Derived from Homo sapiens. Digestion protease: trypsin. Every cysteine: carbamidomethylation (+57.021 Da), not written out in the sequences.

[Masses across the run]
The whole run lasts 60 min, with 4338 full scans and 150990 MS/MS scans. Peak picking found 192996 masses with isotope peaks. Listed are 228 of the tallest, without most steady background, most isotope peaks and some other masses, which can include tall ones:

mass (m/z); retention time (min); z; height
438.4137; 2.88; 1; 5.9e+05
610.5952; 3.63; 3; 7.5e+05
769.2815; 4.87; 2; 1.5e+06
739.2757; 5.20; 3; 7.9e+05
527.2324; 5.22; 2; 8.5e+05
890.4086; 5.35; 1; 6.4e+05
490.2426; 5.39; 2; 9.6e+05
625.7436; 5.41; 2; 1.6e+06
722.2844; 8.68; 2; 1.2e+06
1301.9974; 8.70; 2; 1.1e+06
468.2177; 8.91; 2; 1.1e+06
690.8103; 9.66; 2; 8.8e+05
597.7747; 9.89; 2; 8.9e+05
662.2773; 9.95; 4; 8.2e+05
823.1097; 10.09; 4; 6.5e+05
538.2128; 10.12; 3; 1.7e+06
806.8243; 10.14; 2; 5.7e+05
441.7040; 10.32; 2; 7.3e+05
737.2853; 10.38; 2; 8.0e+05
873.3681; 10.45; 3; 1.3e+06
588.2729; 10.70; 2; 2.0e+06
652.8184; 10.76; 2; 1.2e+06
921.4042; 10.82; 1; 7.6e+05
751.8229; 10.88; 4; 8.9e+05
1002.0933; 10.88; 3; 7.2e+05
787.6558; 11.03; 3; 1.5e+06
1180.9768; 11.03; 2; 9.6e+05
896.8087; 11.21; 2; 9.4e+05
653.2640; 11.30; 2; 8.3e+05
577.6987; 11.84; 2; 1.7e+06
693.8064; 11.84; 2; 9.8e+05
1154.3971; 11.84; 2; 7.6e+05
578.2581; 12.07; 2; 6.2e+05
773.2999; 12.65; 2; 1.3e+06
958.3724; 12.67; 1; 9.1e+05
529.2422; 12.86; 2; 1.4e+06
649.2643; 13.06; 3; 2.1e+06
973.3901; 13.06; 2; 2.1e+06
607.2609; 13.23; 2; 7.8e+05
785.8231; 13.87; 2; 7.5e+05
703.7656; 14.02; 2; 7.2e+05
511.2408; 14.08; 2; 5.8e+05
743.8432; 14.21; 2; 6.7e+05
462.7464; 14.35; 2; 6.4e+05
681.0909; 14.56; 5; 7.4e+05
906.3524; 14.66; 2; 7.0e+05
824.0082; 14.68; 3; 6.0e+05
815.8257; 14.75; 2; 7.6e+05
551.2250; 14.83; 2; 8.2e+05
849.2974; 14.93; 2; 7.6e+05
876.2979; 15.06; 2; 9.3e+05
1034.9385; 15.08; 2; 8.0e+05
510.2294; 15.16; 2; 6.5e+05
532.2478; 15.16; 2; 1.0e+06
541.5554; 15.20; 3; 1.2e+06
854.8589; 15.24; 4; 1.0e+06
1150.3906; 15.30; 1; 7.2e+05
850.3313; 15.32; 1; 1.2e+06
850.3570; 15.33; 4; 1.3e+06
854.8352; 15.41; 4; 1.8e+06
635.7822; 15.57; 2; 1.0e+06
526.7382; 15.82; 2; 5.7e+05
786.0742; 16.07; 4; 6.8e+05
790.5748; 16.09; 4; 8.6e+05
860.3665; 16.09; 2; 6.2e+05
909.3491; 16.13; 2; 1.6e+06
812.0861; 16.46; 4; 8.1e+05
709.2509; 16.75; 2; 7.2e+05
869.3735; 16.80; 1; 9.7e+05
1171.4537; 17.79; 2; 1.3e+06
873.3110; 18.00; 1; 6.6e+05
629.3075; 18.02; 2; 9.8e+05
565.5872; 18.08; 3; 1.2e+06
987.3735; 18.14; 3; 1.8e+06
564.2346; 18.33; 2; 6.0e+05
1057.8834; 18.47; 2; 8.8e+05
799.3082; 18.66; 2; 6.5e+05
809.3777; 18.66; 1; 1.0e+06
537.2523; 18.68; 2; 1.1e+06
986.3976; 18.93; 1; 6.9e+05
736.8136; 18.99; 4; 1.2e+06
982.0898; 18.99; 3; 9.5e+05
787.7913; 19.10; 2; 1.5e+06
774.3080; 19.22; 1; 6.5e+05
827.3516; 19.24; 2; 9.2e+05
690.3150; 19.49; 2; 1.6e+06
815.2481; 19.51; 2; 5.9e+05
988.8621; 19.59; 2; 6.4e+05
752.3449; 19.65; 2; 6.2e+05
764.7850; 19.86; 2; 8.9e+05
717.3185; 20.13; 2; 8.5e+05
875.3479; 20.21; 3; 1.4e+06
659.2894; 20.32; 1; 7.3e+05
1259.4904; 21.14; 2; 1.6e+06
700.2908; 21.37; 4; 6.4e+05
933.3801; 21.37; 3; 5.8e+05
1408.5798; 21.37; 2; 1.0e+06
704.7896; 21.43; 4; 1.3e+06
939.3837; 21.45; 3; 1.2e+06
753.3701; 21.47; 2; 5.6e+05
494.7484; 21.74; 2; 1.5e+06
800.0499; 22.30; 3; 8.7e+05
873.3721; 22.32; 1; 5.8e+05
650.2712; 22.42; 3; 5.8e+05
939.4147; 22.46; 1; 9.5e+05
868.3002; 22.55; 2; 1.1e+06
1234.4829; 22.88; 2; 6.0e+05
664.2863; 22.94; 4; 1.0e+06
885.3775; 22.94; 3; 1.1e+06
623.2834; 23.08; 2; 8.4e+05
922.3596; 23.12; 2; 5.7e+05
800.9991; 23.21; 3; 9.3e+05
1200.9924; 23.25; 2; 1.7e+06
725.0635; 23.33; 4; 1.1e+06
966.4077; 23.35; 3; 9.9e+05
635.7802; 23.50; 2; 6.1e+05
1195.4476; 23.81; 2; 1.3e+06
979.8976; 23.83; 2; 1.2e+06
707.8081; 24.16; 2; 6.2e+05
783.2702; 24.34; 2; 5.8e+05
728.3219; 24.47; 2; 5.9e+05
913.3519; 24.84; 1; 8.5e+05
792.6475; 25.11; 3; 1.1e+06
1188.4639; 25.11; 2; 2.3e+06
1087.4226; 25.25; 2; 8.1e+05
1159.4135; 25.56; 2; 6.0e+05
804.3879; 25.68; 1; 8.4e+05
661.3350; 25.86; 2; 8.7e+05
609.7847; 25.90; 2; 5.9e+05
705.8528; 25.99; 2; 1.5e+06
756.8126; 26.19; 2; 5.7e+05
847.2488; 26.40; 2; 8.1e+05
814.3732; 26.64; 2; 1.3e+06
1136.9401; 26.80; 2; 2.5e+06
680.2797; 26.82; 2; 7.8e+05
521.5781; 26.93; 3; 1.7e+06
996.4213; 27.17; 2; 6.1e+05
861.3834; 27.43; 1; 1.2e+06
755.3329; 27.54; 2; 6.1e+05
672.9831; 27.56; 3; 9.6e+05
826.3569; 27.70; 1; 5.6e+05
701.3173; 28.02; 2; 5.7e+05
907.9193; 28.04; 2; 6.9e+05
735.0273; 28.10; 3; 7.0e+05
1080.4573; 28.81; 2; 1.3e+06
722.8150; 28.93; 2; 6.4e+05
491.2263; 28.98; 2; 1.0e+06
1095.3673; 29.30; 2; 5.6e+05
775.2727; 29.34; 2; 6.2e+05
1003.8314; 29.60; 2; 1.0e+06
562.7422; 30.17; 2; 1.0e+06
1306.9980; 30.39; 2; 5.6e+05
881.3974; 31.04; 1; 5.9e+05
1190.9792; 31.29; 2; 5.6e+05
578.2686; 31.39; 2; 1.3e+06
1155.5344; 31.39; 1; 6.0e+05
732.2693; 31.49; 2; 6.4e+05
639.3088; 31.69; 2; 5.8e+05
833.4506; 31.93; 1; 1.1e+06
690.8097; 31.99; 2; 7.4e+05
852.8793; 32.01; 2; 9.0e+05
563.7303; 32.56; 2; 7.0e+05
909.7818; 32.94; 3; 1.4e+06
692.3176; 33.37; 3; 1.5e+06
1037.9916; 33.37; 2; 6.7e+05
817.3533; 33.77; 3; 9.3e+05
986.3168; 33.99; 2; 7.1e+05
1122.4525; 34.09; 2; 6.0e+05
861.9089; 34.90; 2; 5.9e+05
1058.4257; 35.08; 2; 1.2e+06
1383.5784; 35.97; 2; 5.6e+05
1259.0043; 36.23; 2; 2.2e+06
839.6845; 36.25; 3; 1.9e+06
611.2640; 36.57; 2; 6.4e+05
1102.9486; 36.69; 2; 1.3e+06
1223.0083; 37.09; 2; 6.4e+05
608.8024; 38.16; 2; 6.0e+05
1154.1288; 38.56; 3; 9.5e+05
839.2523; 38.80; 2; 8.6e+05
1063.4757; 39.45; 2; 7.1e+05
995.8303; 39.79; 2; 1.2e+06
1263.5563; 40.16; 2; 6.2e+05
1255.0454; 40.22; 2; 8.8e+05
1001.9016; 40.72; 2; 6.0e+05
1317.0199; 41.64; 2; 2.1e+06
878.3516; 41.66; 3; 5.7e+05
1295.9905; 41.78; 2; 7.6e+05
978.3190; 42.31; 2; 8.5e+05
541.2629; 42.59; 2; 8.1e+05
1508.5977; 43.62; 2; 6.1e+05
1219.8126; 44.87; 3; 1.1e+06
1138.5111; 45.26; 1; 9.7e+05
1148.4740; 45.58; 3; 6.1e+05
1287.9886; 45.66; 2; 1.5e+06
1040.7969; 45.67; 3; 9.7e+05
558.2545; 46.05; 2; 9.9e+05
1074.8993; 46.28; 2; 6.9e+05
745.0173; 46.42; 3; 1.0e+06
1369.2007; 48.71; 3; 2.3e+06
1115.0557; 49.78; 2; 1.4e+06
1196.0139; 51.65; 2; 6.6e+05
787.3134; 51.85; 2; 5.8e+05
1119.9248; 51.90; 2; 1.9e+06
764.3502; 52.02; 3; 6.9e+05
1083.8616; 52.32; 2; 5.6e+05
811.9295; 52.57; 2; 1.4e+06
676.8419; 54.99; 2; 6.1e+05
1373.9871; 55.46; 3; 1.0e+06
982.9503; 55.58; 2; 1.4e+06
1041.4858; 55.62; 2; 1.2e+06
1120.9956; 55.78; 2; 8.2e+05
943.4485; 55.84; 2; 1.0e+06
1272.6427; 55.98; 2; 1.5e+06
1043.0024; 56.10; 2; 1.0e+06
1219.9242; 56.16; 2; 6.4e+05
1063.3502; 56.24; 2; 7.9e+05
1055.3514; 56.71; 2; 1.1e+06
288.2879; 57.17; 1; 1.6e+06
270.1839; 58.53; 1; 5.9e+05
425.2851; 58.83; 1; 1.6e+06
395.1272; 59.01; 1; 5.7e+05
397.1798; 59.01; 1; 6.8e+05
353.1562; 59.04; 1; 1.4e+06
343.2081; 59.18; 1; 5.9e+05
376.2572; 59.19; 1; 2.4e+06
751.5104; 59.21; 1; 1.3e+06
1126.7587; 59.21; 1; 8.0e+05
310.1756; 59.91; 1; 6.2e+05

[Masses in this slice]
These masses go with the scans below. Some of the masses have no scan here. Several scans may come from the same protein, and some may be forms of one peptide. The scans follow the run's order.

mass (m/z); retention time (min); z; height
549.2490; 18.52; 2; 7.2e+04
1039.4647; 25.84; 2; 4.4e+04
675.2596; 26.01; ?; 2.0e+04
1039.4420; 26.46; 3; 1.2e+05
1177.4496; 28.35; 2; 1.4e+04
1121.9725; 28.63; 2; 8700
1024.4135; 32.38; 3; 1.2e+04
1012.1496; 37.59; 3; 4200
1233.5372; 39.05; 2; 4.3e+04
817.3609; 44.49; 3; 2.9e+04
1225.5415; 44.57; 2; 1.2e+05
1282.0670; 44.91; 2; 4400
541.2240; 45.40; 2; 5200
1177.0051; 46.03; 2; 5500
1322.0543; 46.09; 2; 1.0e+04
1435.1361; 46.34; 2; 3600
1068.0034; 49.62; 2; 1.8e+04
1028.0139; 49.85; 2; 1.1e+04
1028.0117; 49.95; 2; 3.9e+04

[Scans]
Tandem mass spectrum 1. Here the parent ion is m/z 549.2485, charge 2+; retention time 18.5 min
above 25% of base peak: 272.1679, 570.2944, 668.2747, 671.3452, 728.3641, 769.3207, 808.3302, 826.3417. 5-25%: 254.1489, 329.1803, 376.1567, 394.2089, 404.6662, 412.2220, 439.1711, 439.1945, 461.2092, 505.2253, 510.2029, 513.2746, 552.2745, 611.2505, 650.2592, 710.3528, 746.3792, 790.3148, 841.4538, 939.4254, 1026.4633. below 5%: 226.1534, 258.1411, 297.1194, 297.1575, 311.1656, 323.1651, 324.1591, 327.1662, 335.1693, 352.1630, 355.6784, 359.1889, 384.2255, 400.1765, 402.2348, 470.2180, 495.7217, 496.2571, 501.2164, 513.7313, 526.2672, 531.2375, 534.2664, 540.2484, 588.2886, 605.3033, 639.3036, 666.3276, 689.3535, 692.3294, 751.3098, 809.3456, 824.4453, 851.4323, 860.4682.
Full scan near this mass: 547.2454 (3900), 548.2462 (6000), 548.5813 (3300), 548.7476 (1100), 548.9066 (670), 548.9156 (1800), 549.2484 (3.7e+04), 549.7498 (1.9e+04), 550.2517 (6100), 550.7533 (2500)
Fragment annotation: b(9) = 826.34, b(9)-H3PO4 = 728.36, y(6) = 668.27, b(7)-H2O = 570.29, y(7)-H3PO4 = 671.35, b(9)-H2O = 808.33, y(7) = 769.32, y(2) = 272.17, y(5) = 611.25, b(3)-H2O = 254.15, y(5)-H3PO4 = 513.27, y(9) = 939.43, y(9)-H2O(2+) = 461.21, y(9)-H3PO4 = 841.45, y(6)-H2O = 650.26, y(8)-H2O(2+) = 404.67, b(5)-H2O = 412.22, y(7)-H2O(2+) = 376.16, b(4) = 329.18, y(4) = 510.20, y(10) = 1026.46, y(3) = 439.17, y(10)-NH3(2+) = 505.23, p-H2O(2+) = 540.25, y(7)-H2O = 751.31, int. SLGT = 359.19, y(9)(2+) = 470.22, b(4)-H2O = 311.17, b(7) = 588.29, y(10)(2+) = 513.73
Candidate peptides: {"ASLGTGTAS[+79.9663]PR": "99%"}
From: Bridging integrator 2 (BIN2, Q9UBW5)

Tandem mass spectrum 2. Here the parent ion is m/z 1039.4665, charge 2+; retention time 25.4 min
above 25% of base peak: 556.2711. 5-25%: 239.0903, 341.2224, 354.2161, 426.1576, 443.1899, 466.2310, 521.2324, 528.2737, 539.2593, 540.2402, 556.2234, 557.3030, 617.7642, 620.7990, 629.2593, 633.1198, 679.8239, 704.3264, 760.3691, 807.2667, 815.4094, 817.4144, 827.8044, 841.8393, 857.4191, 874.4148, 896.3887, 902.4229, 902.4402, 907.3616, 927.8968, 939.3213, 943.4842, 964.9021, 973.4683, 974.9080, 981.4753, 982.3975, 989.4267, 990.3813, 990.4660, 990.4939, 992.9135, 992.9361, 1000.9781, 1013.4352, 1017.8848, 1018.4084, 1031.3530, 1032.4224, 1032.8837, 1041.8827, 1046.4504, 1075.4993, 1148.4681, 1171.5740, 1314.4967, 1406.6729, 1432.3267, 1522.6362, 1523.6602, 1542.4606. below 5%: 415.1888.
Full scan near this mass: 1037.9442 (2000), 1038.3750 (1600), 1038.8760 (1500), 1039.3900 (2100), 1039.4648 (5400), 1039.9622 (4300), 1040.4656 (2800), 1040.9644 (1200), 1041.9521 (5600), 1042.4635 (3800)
Fragment annotation: b(6) = 556.27, p-H3PO4(2+) = 990.47, y(16) = 1522.64, b(9) = 907.36, y(14)-H3PO4(2+) = 620.80, b(5) = 443.19, y(13) = 1171.57, b(5)-NH3 = 426.16, y(11) = 973.47, y(10) = 902.44, y(5) = 557.30, y(9) = 815.41
Candidate peptides: {"PSSGNIPSS[+79.9663]PTASGGGSPTSPR": "85%", "PSSGNIPS[+79.9663]SPTASGGGSPTSPR": "5%"}
From: Bridging integrator 2 (BIN2, Q9UBW5)

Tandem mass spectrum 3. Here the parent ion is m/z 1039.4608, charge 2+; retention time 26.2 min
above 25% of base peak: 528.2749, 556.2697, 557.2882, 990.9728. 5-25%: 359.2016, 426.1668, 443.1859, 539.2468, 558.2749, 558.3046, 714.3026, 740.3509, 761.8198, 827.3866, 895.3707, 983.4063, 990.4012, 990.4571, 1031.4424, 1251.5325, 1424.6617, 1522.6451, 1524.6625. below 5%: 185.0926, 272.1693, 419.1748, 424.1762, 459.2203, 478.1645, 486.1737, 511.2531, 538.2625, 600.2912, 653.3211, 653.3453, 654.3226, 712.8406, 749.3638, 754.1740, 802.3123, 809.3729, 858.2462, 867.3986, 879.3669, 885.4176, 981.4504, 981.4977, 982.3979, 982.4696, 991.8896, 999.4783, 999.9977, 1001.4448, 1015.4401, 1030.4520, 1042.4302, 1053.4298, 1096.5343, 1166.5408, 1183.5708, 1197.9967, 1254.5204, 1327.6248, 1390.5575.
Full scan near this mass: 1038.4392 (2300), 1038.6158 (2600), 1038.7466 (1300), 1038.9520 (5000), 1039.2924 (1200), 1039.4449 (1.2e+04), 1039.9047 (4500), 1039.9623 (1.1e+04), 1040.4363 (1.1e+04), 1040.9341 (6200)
The same precursor as scan 2. A modification may sit on another residue here, which would move the fragments between the two sites. Recurring here: scan 2's b(5), b(6) and y(16).
Fragment annotation: b(6) = 556.27, a(6) = 528.27, b(5) = 443.19, b(5)-NH3 = 426.17, b(9) = 827.39, y(16) = 1522.65, p-H3PO4(2+) = 990.46, b(6)-NH3 = 539.25, y(3) = 359.20, y(16)-H3PO4 = 1424.66, b(8) = 740.35, y(13) = 1251.53, y(16)(2+) = 761.82, y(9) = 895.37, p-H2O(2+) = 1030.45, b(9)-H2O = 809.37, b(2) = 185.09, y(2) = 272.17, b(12) = 1096.53, y(16)-H3PO4(2+) = 712.84, b(13)-NH3 = 1166.54, y(11) = 1053.43, b(7) = 653.32, b(6)-H2O = 538.26, y(10) = 982.40, y(15)-H3PO4 = 1327.62, b(13) = 1183.57
Candidate peptides: {"PSSGNIPSSPTASGGGS[+79.9663]PTSPR": "80%", "PSSGNIPSSPTASGGGSPT[+79.9663]SPR": "10%", "PSSGNIPSSPTASGGGSPTS[+79.9663]PR": "5%"}
From: Bridging integrator 2 (BIN2, Q9UBW5)

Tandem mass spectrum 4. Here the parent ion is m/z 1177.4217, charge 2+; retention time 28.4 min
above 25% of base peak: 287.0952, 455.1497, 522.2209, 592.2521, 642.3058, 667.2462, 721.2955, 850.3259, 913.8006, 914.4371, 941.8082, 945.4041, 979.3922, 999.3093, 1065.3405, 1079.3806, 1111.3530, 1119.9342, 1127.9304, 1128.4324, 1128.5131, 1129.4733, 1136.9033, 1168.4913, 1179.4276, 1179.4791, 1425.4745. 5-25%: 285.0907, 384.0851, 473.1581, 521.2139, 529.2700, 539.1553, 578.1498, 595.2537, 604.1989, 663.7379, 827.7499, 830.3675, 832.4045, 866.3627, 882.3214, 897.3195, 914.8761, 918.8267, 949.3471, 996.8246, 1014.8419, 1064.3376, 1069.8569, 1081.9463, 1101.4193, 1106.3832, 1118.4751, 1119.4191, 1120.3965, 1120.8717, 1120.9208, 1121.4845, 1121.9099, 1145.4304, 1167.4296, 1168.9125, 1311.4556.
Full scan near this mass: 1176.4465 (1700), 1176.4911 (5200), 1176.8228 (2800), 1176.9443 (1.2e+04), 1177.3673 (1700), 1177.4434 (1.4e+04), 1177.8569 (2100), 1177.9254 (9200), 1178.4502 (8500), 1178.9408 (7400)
Fragment annotation: -
Candidate peptides: unknown

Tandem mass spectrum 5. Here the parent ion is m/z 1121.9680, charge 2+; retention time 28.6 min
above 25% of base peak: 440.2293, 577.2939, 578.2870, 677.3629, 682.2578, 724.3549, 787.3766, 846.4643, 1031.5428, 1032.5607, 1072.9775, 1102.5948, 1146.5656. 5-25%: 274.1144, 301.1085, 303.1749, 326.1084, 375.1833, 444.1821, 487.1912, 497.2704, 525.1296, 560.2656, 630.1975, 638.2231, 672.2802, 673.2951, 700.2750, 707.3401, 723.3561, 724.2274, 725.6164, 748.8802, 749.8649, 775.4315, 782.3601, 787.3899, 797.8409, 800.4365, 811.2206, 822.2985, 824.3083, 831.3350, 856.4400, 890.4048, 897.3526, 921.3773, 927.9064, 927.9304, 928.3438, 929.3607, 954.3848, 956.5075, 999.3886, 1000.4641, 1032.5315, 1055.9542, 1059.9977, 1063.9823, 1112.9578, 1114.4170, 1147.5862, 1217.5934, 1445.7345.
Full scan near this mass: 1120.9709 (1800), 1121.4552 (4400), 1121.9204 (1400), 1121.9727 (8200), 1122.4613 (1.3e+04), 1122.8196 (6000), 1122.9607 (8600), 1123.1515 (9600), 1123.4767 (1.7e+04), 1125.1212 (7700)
Fragment annotation: -
Candidate peptides: not identified

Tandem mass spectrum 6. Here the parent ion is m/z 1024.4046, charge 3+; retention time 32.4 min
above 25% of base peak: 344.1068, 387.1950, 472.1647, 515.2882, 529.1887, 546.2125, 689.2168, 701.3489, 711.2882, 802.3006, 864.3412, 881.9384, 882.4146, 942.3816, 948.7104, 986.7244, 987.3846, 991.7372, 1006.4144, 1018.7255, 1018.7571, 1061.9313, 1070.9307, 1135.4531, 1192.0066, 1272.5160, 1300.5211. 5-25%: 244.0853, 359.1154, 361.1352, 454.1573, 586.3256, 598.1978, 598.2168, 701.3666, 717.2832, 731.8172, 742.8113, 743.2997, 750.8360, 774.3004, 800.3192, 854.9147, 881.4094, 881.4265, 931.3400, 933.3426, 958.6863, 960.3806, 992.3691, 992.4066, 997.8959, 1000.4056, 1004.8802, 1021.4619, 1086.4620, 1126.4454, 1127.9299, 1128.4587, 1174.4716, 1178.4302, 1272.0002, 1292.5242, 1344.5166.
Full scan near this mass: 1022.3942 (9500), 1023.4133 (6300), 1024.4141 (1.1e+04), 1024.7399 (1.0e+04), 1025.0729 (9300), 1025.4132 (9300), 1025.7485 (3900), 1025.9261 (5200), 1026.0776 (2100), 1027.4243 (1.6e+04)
Fragment annotation: b(6) = 689.22, b(4) = 472.16, y(23)(2+) = 1300.52, b(7) = 802.30, y(26)(3+) = 986.72, y(21)(2+) = 1192.01, y(17)(2+) = 942.38, b(5) = 529.19, y(20)(2+) = 1135.45, y(19)(2+) = 1070.93, y(15)(2+) = 864.34, y(6) = 701.35, y(18)(2+) = 1006.41, p-NH3(3+) = 1018.73, y(3) = 387.20, y(4) = 515.29, p-H3PO4(3+) = 991.74, b(3) = 344.11, y(19)-H2O(2+) = 1061.93, int. DDQ = 359.12, b(8) = 931.34, y(22)(2+) = 1272.00, b(12) = 1344.52, y(20)-H2O(2+) = 1126.45, y(18)-NH3(2+) = 997.90, b(4)-H2O = 454.16, y(20)-H3PO4(2+) = 1086.46, y(14)-H3PO4(2+) = 750.84, a(7) = 774.30, y(5) = 586.33
Candidate peptides: {"[+42.0106]-ADDQGCIEEQGVEDSANEDS[+79.9663]VDAKPDR": "50%", "[+42.0106]-ADDQGCIEEQGVEDS[+79.9663]ANEDSVDAKPDR": "45%"}
From: Caspase-7 (CASP7, P55210)

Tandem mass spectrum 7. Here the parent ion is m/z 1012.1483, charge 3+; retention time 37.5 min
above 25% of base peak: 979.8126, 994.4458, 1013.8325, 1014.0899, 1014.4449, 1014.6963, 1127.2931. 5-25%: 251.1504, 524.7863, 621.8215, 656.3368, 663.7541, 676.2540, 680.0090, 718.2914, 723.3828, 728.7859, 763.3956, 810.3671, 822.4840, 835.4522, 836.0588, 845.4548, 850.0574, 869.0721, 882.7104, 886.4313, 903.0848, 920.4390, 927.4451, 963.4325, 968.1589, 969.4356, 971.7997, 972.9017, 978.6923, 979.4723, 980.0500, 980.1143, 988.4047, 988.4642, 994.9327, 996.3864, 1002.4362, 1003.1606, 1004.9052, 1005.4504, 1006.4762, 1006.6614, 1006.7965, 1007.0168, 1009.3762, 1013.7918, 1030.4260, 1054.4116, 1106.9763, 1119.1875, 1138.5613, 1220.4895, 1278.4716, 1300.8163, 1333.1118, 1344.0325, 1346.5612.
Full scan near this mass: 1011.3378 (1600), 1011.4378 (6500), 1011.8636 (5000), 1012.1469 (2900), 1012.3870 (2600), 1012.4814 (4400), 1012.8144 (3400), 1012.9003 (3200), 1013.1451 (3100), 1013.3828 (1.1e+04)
Fragment annotation: y(9)(2+) = 524.79, p-NH3(3+) = 1006.48, y(7) = 822.48, y(27)(3+) = 988.46, b(21)(2+) = 1106.98, y(15)-H3PO4(2+) = 835.45, p-H3PO4(3+) = 979.47, y(11)-NH3(2+) = 621.82
Candidate peptides: {"ASLGTGTAS[+79.9663]PRTSLEVS[+79.9663]PNPEPPEKPVR": "10%", "AS[+79.9663]LGTGTASPRTSLEVS[+79.9663]PNPEPPEKPVR": "10%", "AS[+79.9663]LGTGTAS[+79.9663]PRTSLEVSPNPEPPEKPVR": "5%", "other": "75%"}
From: Bridging integrator 2 (BIN2, Q9UBW5), if the peptide is right

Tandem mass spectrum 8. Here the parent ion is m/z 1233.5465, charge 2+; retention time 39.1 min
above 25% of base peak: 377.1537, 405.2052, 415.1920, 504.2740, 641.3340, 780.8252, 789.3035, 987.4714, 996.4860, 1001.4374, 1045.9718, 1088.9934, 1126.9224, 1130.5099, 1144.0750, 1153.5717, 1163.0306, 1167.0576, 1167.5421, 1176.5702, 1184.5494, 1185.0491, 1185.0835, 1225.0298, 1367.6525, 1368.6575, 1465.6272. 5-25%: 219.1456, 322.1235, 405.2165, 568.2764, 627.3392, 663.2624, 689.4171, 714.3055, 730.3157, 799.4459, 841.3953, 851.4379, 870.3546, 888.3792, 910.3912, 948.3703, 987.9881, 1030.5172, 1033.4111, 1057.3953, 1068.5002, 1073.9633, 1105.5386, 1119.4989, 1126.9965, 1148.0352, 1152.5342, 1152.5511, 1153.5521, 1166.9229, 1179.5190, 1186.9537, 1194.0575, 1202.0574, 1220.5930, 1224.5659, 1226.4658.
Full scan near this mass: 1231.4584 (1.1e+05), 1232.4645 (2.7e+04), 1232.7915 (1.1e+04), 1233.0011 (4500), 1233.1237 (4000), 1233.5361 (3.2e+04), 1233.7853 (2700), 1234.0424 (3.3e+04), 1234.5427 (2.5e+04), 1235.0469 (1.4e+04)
Fragment annotation: y(5) = 641.33, y(4) = 504.27, y(18)-H3PO4(2+) = 996.49, p-NH3(2+) = 1225.03, b(11) = 1130.51, y(12)-H3PO4 M+1 = 1368.66, y(3) = 405.21, b(4) = 377.15, p-H3PO4(2+) = 1184.55, y(12) = 1465.63, y(12)-H3PO4 = 1367.65, b(8) = 789.30, b(9) = 888.38, b(9)-H2O = 870.35, y(20)-H3PO4(2+) = 1105.54
Candidate peptides: {"GTAM[+15.9949]PGEEVLESS[+79.9663]QEALHVTER": "70%", "GTAM[+15.9949]PGEEVLES[+79.9663]SQEALHVTER": "20%"}
From: Gremlin-1 (GREM1, O60565)

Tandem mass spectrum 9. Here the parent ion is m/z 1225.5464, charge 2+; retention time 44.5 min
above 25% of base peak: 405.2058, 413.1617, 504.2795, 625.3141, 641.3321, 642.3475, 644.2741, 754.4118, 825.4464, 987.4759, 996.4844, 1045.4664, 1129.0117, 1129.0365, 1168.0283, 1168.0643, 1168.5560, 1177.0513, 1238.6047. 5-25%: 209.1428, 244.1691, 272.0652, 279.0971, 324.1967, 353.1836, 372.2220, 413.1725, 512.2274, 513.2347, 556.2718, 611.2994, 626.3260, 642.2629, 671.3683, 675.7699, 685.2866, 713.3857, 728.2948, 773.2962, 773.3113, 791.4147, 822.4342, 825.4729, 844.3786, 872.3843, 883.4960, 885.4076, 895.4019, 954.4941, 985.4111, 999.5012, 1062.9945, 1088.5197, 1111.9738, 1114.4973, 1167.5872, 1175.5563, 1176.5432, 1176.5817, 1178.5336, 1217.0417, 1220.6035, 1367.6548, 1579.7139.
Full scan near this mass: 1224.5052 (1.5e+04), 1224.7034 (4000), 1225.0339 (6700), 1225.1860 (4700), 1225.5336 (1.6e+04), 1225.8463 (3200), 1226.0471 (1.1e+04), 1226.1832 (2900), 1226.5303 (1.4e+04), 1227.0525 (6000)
Fragment annotation: y(18)(2+) = 1045.47, y(5) = 641.33, y(6) = 754.41, y(4) = 504.28, y(3) = 405.21, y(7) = 825.45, p-H3PO4(2+) M+1 = 1177.05, int. PGEE = 413.16, b(7) = 644.27, y(18)-H3PO4(2+) = 996.48, y(11)-H3PO4 = 1238.60, int. PGEEVL = 625.31, p-H3PO4(2+) = 1176.54, b(8) = 773.31, b(9) = 872.38, b(11) = 1114.50, y(12)-H3PO4 = 1367.65, a(9) = 844.38, y(8) = 954.49, p-NH3(2+) = 1217.04, y(15)-NH3(2+) = 895.40
Candidate peptides: {"GTAMPGEEVLESS[+79.9663]QEALHVTER": "70%", "GTAMPGEEVLES[+79.9663]SQEALHVTER": "30%"}
From: Gremlin-1 (GREM1, O60565)

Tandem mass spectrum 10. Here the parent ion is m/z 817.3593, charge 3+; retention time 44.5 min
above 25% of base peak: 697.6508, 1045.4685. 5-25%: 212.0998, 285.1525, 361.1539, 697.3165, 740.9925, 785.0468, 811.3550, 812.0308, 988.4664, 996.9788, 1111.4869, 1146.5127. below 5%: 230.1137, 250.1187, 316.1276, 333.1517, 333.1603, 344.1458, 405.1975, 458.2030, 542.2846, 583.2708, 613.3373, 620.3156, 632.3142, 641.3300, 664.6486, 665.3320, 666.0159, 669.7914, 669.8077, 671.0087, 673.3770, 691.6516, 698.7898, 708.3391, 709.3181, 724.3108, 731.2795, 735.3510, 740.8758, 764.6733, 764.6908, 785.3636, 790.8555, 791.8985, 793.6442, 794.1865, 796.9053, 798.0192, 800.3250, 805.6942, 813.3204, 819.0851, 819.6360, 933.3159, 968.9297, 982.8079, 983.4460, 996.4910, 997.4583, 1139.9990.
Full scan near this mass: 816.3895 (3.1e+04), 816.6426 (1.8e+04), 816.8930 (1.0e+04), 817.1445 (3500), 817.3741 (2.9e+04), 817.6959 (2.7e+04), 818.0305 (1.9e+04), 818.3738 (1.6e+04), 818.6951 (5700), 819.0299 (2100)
Fragment annotation: y(18)(2+) = 1045.47, b(4) = 361.15, p-H2O(3+) = 811.36, y(19)(3+) = 740.99, b(3)-H2O = 212.10, y(20)(2+) = 1146.51, y(12)-H2O(2+) = 724.31, b(5) = 458.20, b(3) = 230.11, y(18)-H3PO4(2+) = 996.49, y(20)(3+) = 764.67, y(13)-H3PO4(2+) = 740.88, a(4) = 333.16, y(5) = 641.33
Candidate peptides: {"GTAMPGEEVLES[+79.9663]SQEALHVTER": "50%", "GTAMPGEEVLESS[+79.9663]QEALHVTER": "40%"}
From: Gremlin-1 (GREM1, O60565)

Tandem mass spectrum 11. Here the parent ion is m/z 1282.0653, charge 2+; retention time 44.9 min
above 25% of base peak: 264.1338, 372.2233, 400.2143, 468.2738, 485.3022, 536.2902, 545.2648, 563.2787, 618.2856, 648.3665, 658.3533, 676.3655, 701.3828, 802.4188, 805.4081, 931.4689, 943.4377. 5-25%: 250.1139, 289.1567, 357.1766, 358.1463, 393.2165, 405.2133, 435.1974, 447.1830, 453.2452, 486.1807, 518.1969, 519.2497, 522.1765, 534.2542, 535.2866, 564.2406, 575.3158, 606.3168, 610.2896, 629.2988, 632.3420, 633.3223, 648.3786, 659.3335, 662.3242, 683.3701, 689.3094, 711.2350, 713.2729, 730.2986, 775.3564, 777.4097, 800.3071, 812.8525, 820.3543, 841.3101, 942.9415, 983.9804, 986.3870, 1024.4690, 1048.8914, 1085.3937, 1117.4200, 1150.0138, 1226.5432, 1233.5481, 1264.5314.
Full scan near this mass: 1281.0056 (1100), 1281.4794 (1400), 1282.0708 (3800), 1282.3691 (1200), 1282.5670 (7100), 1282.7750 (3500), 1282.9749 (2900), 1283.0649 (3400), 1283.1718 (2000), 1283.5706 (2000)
Fragment annotation: y(3) = 372.22, b(5) = 563.28, y(8) = 931.47, y(6) = 701.38, b(6) = 676.37, b(6)-H2O = 658.35, y(7) = 802.42, b(5)-H2O = 545.26, y(4) = 485.30, y(4)-NH3 = 468.27, b(7) = 805.41, a(6) = 648.37, b(4) = 400.21, a(7) = 777.41, b(6)-NH3 = 659.33, int. QYIE = 534.25, a(5) = 535.29, y(6)-H2O = 683.37, int. QYI = 405.21
Candidate peptides: {"TAVQYIESSDS[+79.9663]EEIETSELPQK": "30%", "TAVQYIES[+79.9663]SDSEEIETSELPQK": "30%", "TAVQYIESS[+79.9663]DSEEIETSELPQK": "30%"}
From: Helicase-like transcription factor (HLTF, Q14527)

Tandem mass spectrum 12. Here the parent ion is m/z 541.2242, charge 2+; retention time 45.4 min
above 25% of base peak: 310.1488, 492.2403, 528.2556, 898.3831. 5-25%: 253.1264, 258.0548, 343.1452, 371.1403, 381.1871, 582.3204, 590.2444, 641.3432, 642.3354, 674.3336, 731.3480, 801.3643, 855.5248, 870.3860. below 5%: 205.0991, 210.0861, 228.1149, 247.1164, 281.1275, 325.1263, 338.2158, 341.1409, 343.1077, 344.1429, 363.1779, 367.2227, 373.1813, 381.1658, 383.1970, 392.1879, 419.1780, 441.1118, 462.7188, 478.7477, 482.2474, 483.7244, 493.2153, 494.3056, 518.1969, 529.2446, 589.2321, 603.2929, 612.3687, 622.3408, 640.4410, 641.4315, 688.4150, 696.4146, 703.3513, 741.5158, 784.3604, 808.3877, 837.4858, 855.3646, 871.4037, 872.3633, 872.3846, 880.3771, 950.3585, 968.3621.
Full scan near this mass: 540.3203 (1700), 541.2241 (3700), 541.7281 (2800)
Fragment annotation: y(5) = 528.26, y(3) = 310.15, p-H3PO4(2+) = 492.24, y(6) = 641.34, y(7) = 801.36, y(8)-H3PO4 = 870.39, y(4) = 381.19, b(3)-H3PO4 = 343.15, y(2) = 253.13, b(7)-H3PO4 = 731.35, b(6)-H3PO4 = 674.33, y(8) = 968.36, y(4)-H2O = 363.18, b(5)-H3PO4 = 603.29, int. FAGP = 373.18, y(8)-H2O = 950.36, b(3) = 441.11
Candidate peptides: {"LS[+79.9663]CLFAGPH": "99%"}
From: Sorting nexin-8 (SNX8, Q9Y5X2)

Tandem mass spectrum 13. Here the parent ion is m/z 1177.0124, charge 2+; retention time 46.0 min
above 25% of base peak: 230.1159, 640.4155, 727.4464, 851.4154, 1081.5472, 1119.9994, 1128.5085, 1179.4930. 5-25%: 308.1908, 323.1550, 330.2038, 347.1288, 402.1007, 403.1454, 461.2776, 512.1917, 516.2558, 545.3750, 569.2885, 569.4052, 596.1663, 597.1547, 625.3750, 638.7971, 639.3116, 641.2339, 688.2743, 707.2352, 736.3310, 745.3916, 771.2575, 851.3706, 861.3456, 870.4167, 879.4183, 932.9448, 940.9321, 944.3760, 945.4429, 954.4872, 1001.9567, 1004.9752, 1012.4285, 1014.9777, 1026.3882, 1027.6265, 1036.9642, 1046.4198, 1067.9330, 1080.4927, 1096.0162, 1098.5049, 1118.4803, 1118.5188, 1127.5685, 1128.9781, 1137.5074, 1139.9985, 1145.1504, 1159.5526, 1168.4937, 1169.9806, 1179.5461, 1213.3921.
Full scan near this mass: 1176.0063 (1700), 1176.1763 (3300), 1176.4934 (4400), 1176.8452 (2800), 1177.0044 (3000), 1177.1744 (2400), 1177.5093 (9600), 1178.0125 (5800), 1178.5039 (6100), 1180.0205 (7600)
Fragment annotation: y(6) = 640.42, y(7) = 727.45, p-NH3(2+) = 1168.49, b(12) = 1213.39, y(18)(2+) = 879.42, b(5) = 596.17, y(18)-H2O(2+) = 870.42
Candidate peptides: {"S[+79.9663]PSDEGPGSM[+15.9949]GDDGQLSPGVLVR": "60%", "other": "40%"}
From: Mitogen-activated protein kinase kinase kinase kinase 1 (MAP4K1, Q92918), if the peptide is right

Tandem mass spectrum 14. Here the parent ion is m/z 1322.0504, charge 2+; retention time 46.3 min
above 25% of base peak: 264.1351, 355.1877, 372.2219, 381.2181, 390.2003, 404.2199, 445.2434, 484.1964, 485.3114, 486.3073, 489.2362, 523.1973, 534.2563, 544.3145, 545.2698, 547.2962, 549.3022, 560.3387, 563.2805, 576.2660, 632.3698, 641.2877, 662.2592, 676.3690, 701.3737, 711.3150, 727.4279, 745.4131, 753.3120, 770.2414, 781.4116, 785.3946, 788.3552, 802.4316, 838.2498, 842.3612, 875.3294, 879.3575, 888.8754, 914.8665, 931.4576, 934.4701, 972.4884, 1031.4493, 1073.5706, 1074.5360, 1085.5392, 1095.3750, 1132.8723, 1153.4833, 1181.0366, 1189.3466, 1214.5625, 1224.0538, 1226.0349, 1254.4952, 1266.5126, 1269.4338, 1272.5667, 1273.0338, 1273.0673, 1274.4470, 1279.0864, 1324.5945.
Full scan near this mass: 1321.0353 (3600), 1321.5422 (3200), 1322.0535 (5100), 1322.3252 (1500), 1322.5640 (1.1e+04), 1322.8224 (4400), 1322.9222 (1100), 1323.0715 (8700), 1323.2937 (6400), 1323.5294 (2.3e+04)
Fragment annotation: b(5) = 563.28, b(6) = 676.37, y(8) = 931.46, p-H3PO4(2+) = 1273.07, y(7) = 802.43, b(5)-H2O = 545.27, int. QYIE = 534.26, y(7)-NH3 = 785.39, y(3) = 372.22, y(6) = 701.37, y(4) = 485.31
Candidate peptides: {"TAVQYIES[+79.9663]SDS[+79.9663]EEIETSELPQK": "45%", "TAVQYIES[+79.9663]S[+79.9663]DSEEIETSELPQK": "30%", "TAVQYIESS[+79.9663]DS[+79.9663]EEIETSELPQK": "15%"}
From: Helicase-like transcription factor (HLTF, Q14527)

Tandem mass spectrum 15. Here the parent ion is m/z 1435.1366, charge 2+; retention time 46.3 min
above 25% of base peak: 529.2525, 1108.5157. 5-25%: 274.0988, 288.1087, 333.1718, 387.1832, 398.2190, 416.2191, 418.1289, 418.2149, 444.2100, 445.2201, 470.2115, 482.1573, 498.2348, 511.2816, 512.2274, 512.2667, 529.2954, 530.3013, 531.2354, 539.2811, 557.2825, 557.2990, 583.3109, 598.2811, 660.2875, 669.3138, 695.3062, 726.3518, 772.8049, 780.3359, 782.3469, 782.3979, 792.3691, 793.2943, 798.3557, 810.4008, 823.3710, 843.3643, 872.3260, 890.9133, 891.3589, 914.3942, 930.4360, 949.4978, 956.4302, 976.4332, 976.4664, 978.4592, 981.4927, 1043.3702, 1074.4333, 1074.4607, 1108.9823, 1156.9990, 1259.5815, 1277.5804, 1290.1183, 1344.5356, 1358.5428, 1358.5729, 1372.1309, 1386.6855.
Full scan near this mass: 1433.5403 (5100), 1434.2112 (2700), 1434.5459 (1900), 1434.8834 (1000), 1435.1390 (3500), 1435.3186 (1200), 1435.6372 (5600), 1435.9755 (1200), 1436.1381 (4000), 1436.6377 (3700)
Fragment annotation: y(4) = 529.25, b(9) = 782.40, y(23)(2+) = 1157.00, b(6)-H2O = 539.28, b(5) = 444.21, b(6) = 557.30, y(9)-H3PO4 = 976.47, b(4) = 387.18, y(9) = 1074.43, y(7)-H3PO4 = 792.37, y(5)-H3PO4 = 598.28, y(12)-H3PO4 = 1259.58, a(6) = 529.30, y(4)-NH3 = 512.23, y(7)-H2O = 872.33, y(6) = 793.29, b(3) = 274.10
Candidate peptides: {"SGELGLPGAPESSTASAPGEPSPPS[+79.9663]PPCR": "85%", "other": "15%"}
From: DDB1- and CUL4-associated factor 10 (DCAF10, Q5QP82)

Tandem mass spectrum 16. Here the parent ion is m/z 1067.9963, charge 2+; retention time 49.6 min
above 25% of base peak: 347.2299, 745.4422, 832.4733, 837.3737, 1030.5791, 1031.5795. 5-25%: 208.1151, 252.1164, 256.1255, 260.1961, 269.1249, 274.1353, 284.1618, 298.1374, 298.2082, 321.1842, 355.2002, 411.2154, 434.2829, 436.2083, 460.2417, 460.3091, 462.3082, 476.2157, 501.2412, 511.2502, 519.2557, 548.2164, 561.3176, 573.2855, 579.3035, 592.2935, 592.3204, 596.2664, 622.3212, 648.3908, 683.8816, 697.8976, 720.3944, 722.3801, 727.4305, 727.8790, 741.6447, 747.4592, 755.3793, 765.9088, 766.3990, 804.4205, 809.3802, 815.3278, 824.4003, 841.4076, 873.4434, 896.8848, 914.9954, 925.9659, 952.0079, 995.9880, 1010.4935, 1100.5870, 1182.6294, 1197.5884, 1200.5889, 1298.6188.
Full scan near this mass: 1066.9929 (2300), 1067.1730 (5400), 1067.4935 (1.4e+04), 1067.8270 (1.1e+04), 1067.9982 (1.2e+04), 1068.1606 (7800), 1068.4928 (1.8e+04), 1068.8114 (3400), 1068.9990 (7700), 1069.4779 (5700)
Fragment annotation: y(7) = 745.44, y(8) = 832.47, y(3) = 347.23, b(8) = 837.37, y(10) = 1030.58, b(3)-H2O = 256.13, a(8) = 809.38, b(4)-H2O = 355.20, b(5) = 460.24, y(12) = 1298.62, y(2) = 260.20, b(3) = 274.14, y(7)-H2O = 727.43, y(6) = 648.39, y(4) = 460.31, y(11) = 1197.59
Candidate peptides: {"TATVSS[+79.9663]PLTS[+79.9663]PTSPSTLSLK": "85%", "TATVSS[+79.9663]PLT[+79.9663]SPTSPSTLSLK": "5%"}
From: Bridging integrator 2 (BIN2, Q9UBW5)

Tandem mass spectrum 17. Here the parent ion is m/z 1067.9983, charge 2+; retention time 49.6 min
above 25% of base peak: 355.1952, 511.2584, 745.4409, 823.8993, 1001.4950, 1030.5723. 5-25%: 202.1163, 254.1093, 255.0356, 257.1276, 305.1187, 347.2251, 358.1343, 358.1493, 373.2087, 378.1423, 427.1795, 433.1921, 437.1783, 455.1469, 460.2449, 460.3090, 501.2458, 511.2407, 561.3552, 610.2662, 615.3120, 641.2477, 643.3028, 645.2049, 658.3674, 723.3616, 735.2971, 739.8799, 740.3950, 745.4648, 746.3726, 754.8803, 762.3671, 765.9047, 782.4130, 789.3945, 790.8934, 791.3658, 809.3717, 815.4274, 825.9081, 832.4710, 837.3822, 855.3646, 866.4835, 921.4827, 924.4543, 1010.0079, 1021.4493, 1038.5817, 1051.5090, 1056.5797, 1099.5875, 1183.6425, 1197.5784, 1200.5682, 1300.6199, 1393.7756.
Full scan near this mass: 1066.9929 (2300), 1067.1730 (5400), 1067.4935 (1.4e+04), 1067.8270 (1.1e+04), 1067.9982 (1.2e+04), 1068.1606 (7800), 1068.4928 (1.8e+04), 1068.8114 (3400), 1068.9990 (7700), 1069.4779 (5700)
Same precursor as scan 16 and at about the same time. The peaks in common include scan 16's b(5), b(8), y(3), y(4), y(7), y(8), y(10) and y(11).
Fragment annotation: y(7) = 745.44, y(10) = 1030.57, b(4)-H2O = 355.20, y(8) = 832.47, y(11) = 1197.58, y(3) = 347.23, a(8) = 809.37, y(11)-H3PO4 = 1099.59, y(14)(2+) = 754.88, b(8) = 837.38, y(15)-H3PO4(2+) = 789.39, y(14)-NH3(2+) = 746.37, y(5) = 561.36, int. S[+79.9663]PL = 378.14, b(4) = 373.21, y(4) = 460.31, b(5) = 460.24
Candidate peptides: {"TATVSS[+79.9663]PLTS[+79.9663]PTSPSTLSLK": "95%"}
From: Bridging integrator 2 (BIN2, Q9UBW5)

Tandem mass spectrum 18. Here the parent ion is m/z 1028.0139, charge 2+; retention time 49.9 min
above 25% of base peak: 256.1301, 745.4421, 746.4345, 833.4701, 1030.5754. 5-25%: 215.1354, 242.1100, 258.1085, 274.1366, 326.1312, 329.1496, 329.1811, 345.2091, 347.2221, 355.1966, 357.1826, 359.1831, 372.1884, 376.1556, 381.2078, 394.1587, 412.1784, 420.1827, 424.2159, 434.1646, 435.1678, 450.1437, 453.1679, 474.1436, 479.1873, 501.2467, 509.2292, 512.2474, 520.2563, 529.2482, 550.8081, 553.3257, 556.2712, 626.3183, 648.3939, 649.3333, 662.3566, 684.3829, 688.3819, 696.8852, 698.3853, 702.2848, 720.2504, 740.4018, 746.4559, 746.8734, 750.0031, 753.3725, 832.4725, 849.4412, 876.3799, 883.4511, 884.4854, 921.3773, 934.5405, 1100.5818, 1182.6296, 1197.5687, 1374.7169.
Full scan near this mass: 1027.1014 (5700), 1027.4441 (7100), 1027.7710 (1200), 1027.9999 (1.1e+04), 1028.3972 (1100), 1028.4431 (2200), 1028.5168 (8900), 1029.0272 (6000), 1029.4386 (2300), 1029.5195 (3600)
Relative to scan 16, the neutral mass is about 79.96 Da lighter. Shared peaks include scan 16's b(3), y(3), y(6), y(7), y(8), y(10) and y(11).
Fragment annotation: y(7) = 745.44, y(10) = 1030.58, b(3)-H2O = 256.13, b(3) = 274.14, y(3) = 347.22, int. PLTS[+79.9663] = 479.19, b(7)-H2O = 626.32, y(6) = 648.39, y(11) = 1197.57, y(8) = 832.47, b(4)-H2O = 355.20, b(6)-H2O = 529.25
Candidate peptides: {"TATVSSPLTS[+79.9663]PTSPSTLSLK": "80%", "TATVSS[+79.9663]PLTSPTSPSTLSLK": "5%"}
From: Bridging integrator 2 (BIN2, Q9UBW5)

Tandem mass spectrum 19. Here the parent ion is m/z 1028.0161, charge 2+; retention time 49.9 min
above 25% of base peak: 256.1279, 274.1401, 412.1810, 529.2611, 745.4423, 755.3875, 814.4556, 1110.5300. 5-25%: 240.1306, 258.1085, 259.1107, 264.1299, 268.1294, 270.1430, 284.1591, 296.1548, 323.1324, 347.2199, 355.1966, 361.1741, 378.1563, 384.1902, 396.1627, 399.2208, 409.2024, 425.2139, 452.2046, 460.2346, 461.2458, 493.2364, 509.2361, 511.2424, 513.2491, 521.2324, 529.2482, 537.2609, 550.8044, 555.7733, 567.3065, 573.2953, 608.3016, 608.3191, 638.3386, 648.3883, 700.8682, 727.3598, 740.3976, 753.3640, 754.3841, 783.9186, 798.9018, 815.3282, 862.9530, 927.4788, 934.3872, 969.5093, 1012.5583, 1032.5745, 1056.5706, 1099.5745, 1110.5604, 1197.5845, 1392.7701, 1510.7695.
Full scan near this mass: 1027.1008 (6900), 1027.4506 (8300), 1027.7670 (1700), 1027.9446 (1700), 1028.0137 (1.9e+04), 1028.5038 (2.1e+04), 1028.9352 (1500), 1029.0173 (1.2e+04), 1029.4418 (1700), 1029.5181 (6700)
Compared with scan 16, this peptide measures about 79.96 Da lighter. The peaks in common include scan 16's b(3), b(5), y(6), y(7) and y(11).
Fragment annotation: y(7) = 745.44, b(3)-H2O = 256.13, b(3) = 274.14, y(10) = 1110.53, b(6)-H2O = 529.26, y(8)-H3PO4 = 814.46, y(10)-H3PO4 = 1012.56, b(4)-H2O = 355.20, b(5) = 460.23, y(6) = 648.39, y(11) = 1197.58, y(10)(2+) = 555.77, int. SPLT = 399.22, b(10)-H2O = 927.48
Candidate peptides: {"TATVSSPLTSPTS[+79.9663]PSTLSLK": "85%", "other": "15%"}
From: Bridging integrator 2 (BIN2, Q9UBW5)

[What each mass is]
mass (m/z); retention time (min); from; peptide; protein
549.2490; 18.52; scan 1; ASLGTGTAS[+79.9663]PR; BIN2
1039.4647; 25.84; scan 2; PSSGNIPSS[+79.9663]PTASGGGSPTSPR (site uncertain); BIN2
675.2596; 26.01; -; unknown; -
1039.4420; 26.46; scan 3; PSSGNIPSSPTASGGGS[+79.9663]PTSPR (site uncertain); BIN2
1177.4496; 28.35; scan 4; unknown; -
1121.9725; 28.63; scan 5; unknown; -
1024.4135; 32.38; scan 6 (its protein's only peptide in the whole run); [+42.0106]-ADDQGCIEEQGVEDSANEDS[+79.9663]VDAKPDR (site uncertain); CASP7 (rests on one peptide)
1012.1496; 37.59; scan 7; ASLGTGTAS[+79.9663]PRTSLEVS[+79.9663]PNPEPPEKPVR (only a guess); BIN2, if the peptide is right
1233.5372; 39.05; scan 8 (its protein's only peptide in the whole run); GTAM[+15.9949]PGEEVLESS[+79.9663]QEALHVTER (site uncertain); GREM1 (rests on one peptide)
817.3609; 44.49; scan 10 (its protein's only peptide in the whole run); GTAMPGEEVLES[+79.9663]SQEALHVTER (site uncertain); GREM1 (rests on one peptide)
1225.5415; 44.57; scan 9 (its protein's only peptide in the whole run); GTAMPGEEVLESS[+79.9663]QEALHVTER (site uncertain); GREM1 (rests on one peptide)
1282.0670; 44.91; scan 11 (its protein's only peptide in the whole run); TAVQYIESSDS[+79.9663]EEIETSELPQK (site uncertain); HLTF (rests on one peptide)
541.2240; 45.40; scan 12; LS[+79.9663]CLFAGPH; SNX8
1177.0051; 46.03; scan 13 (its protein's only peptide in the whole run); S[+79.9663]PSDEGPGSM[+15.9949]GDDGQLSPGVLVR (uncertain); MAP4K1, if the peptide is right (rests on one peptide)
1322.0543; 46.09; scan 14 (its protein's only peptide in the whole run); TAVQYIES[+79.9663]SDS[+79.9663]EEIETSELPQK (site uncertain); HLTF (rests on one peptide)
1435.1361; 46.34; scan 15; SGELGLPGAPESSTASAPGEPSPPS[+79.9663]PPCR; DCAF10
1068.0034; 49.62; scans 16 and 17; TATVSS[+79.9663]PLTS[+79.9663]PTSPSTLSLK; BIN2
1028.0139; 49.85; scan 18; TATVSSPLTS[+79.9663]PTSPSTLSLK (site uncertain); BIN2
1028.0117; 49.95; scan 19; TATVSSPLTSPTS[+79.9663]PSTLSLK; BIN2

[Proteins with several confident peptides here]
- Scans 1, 2, 3, 16, 17, 18 and 19: 3 peptides of Bridging integrator 2 (BIN2, Q9UBW5). These scans cover residues 268-287 and 428-460 of its 565 residues. Scan 7 may belong here too.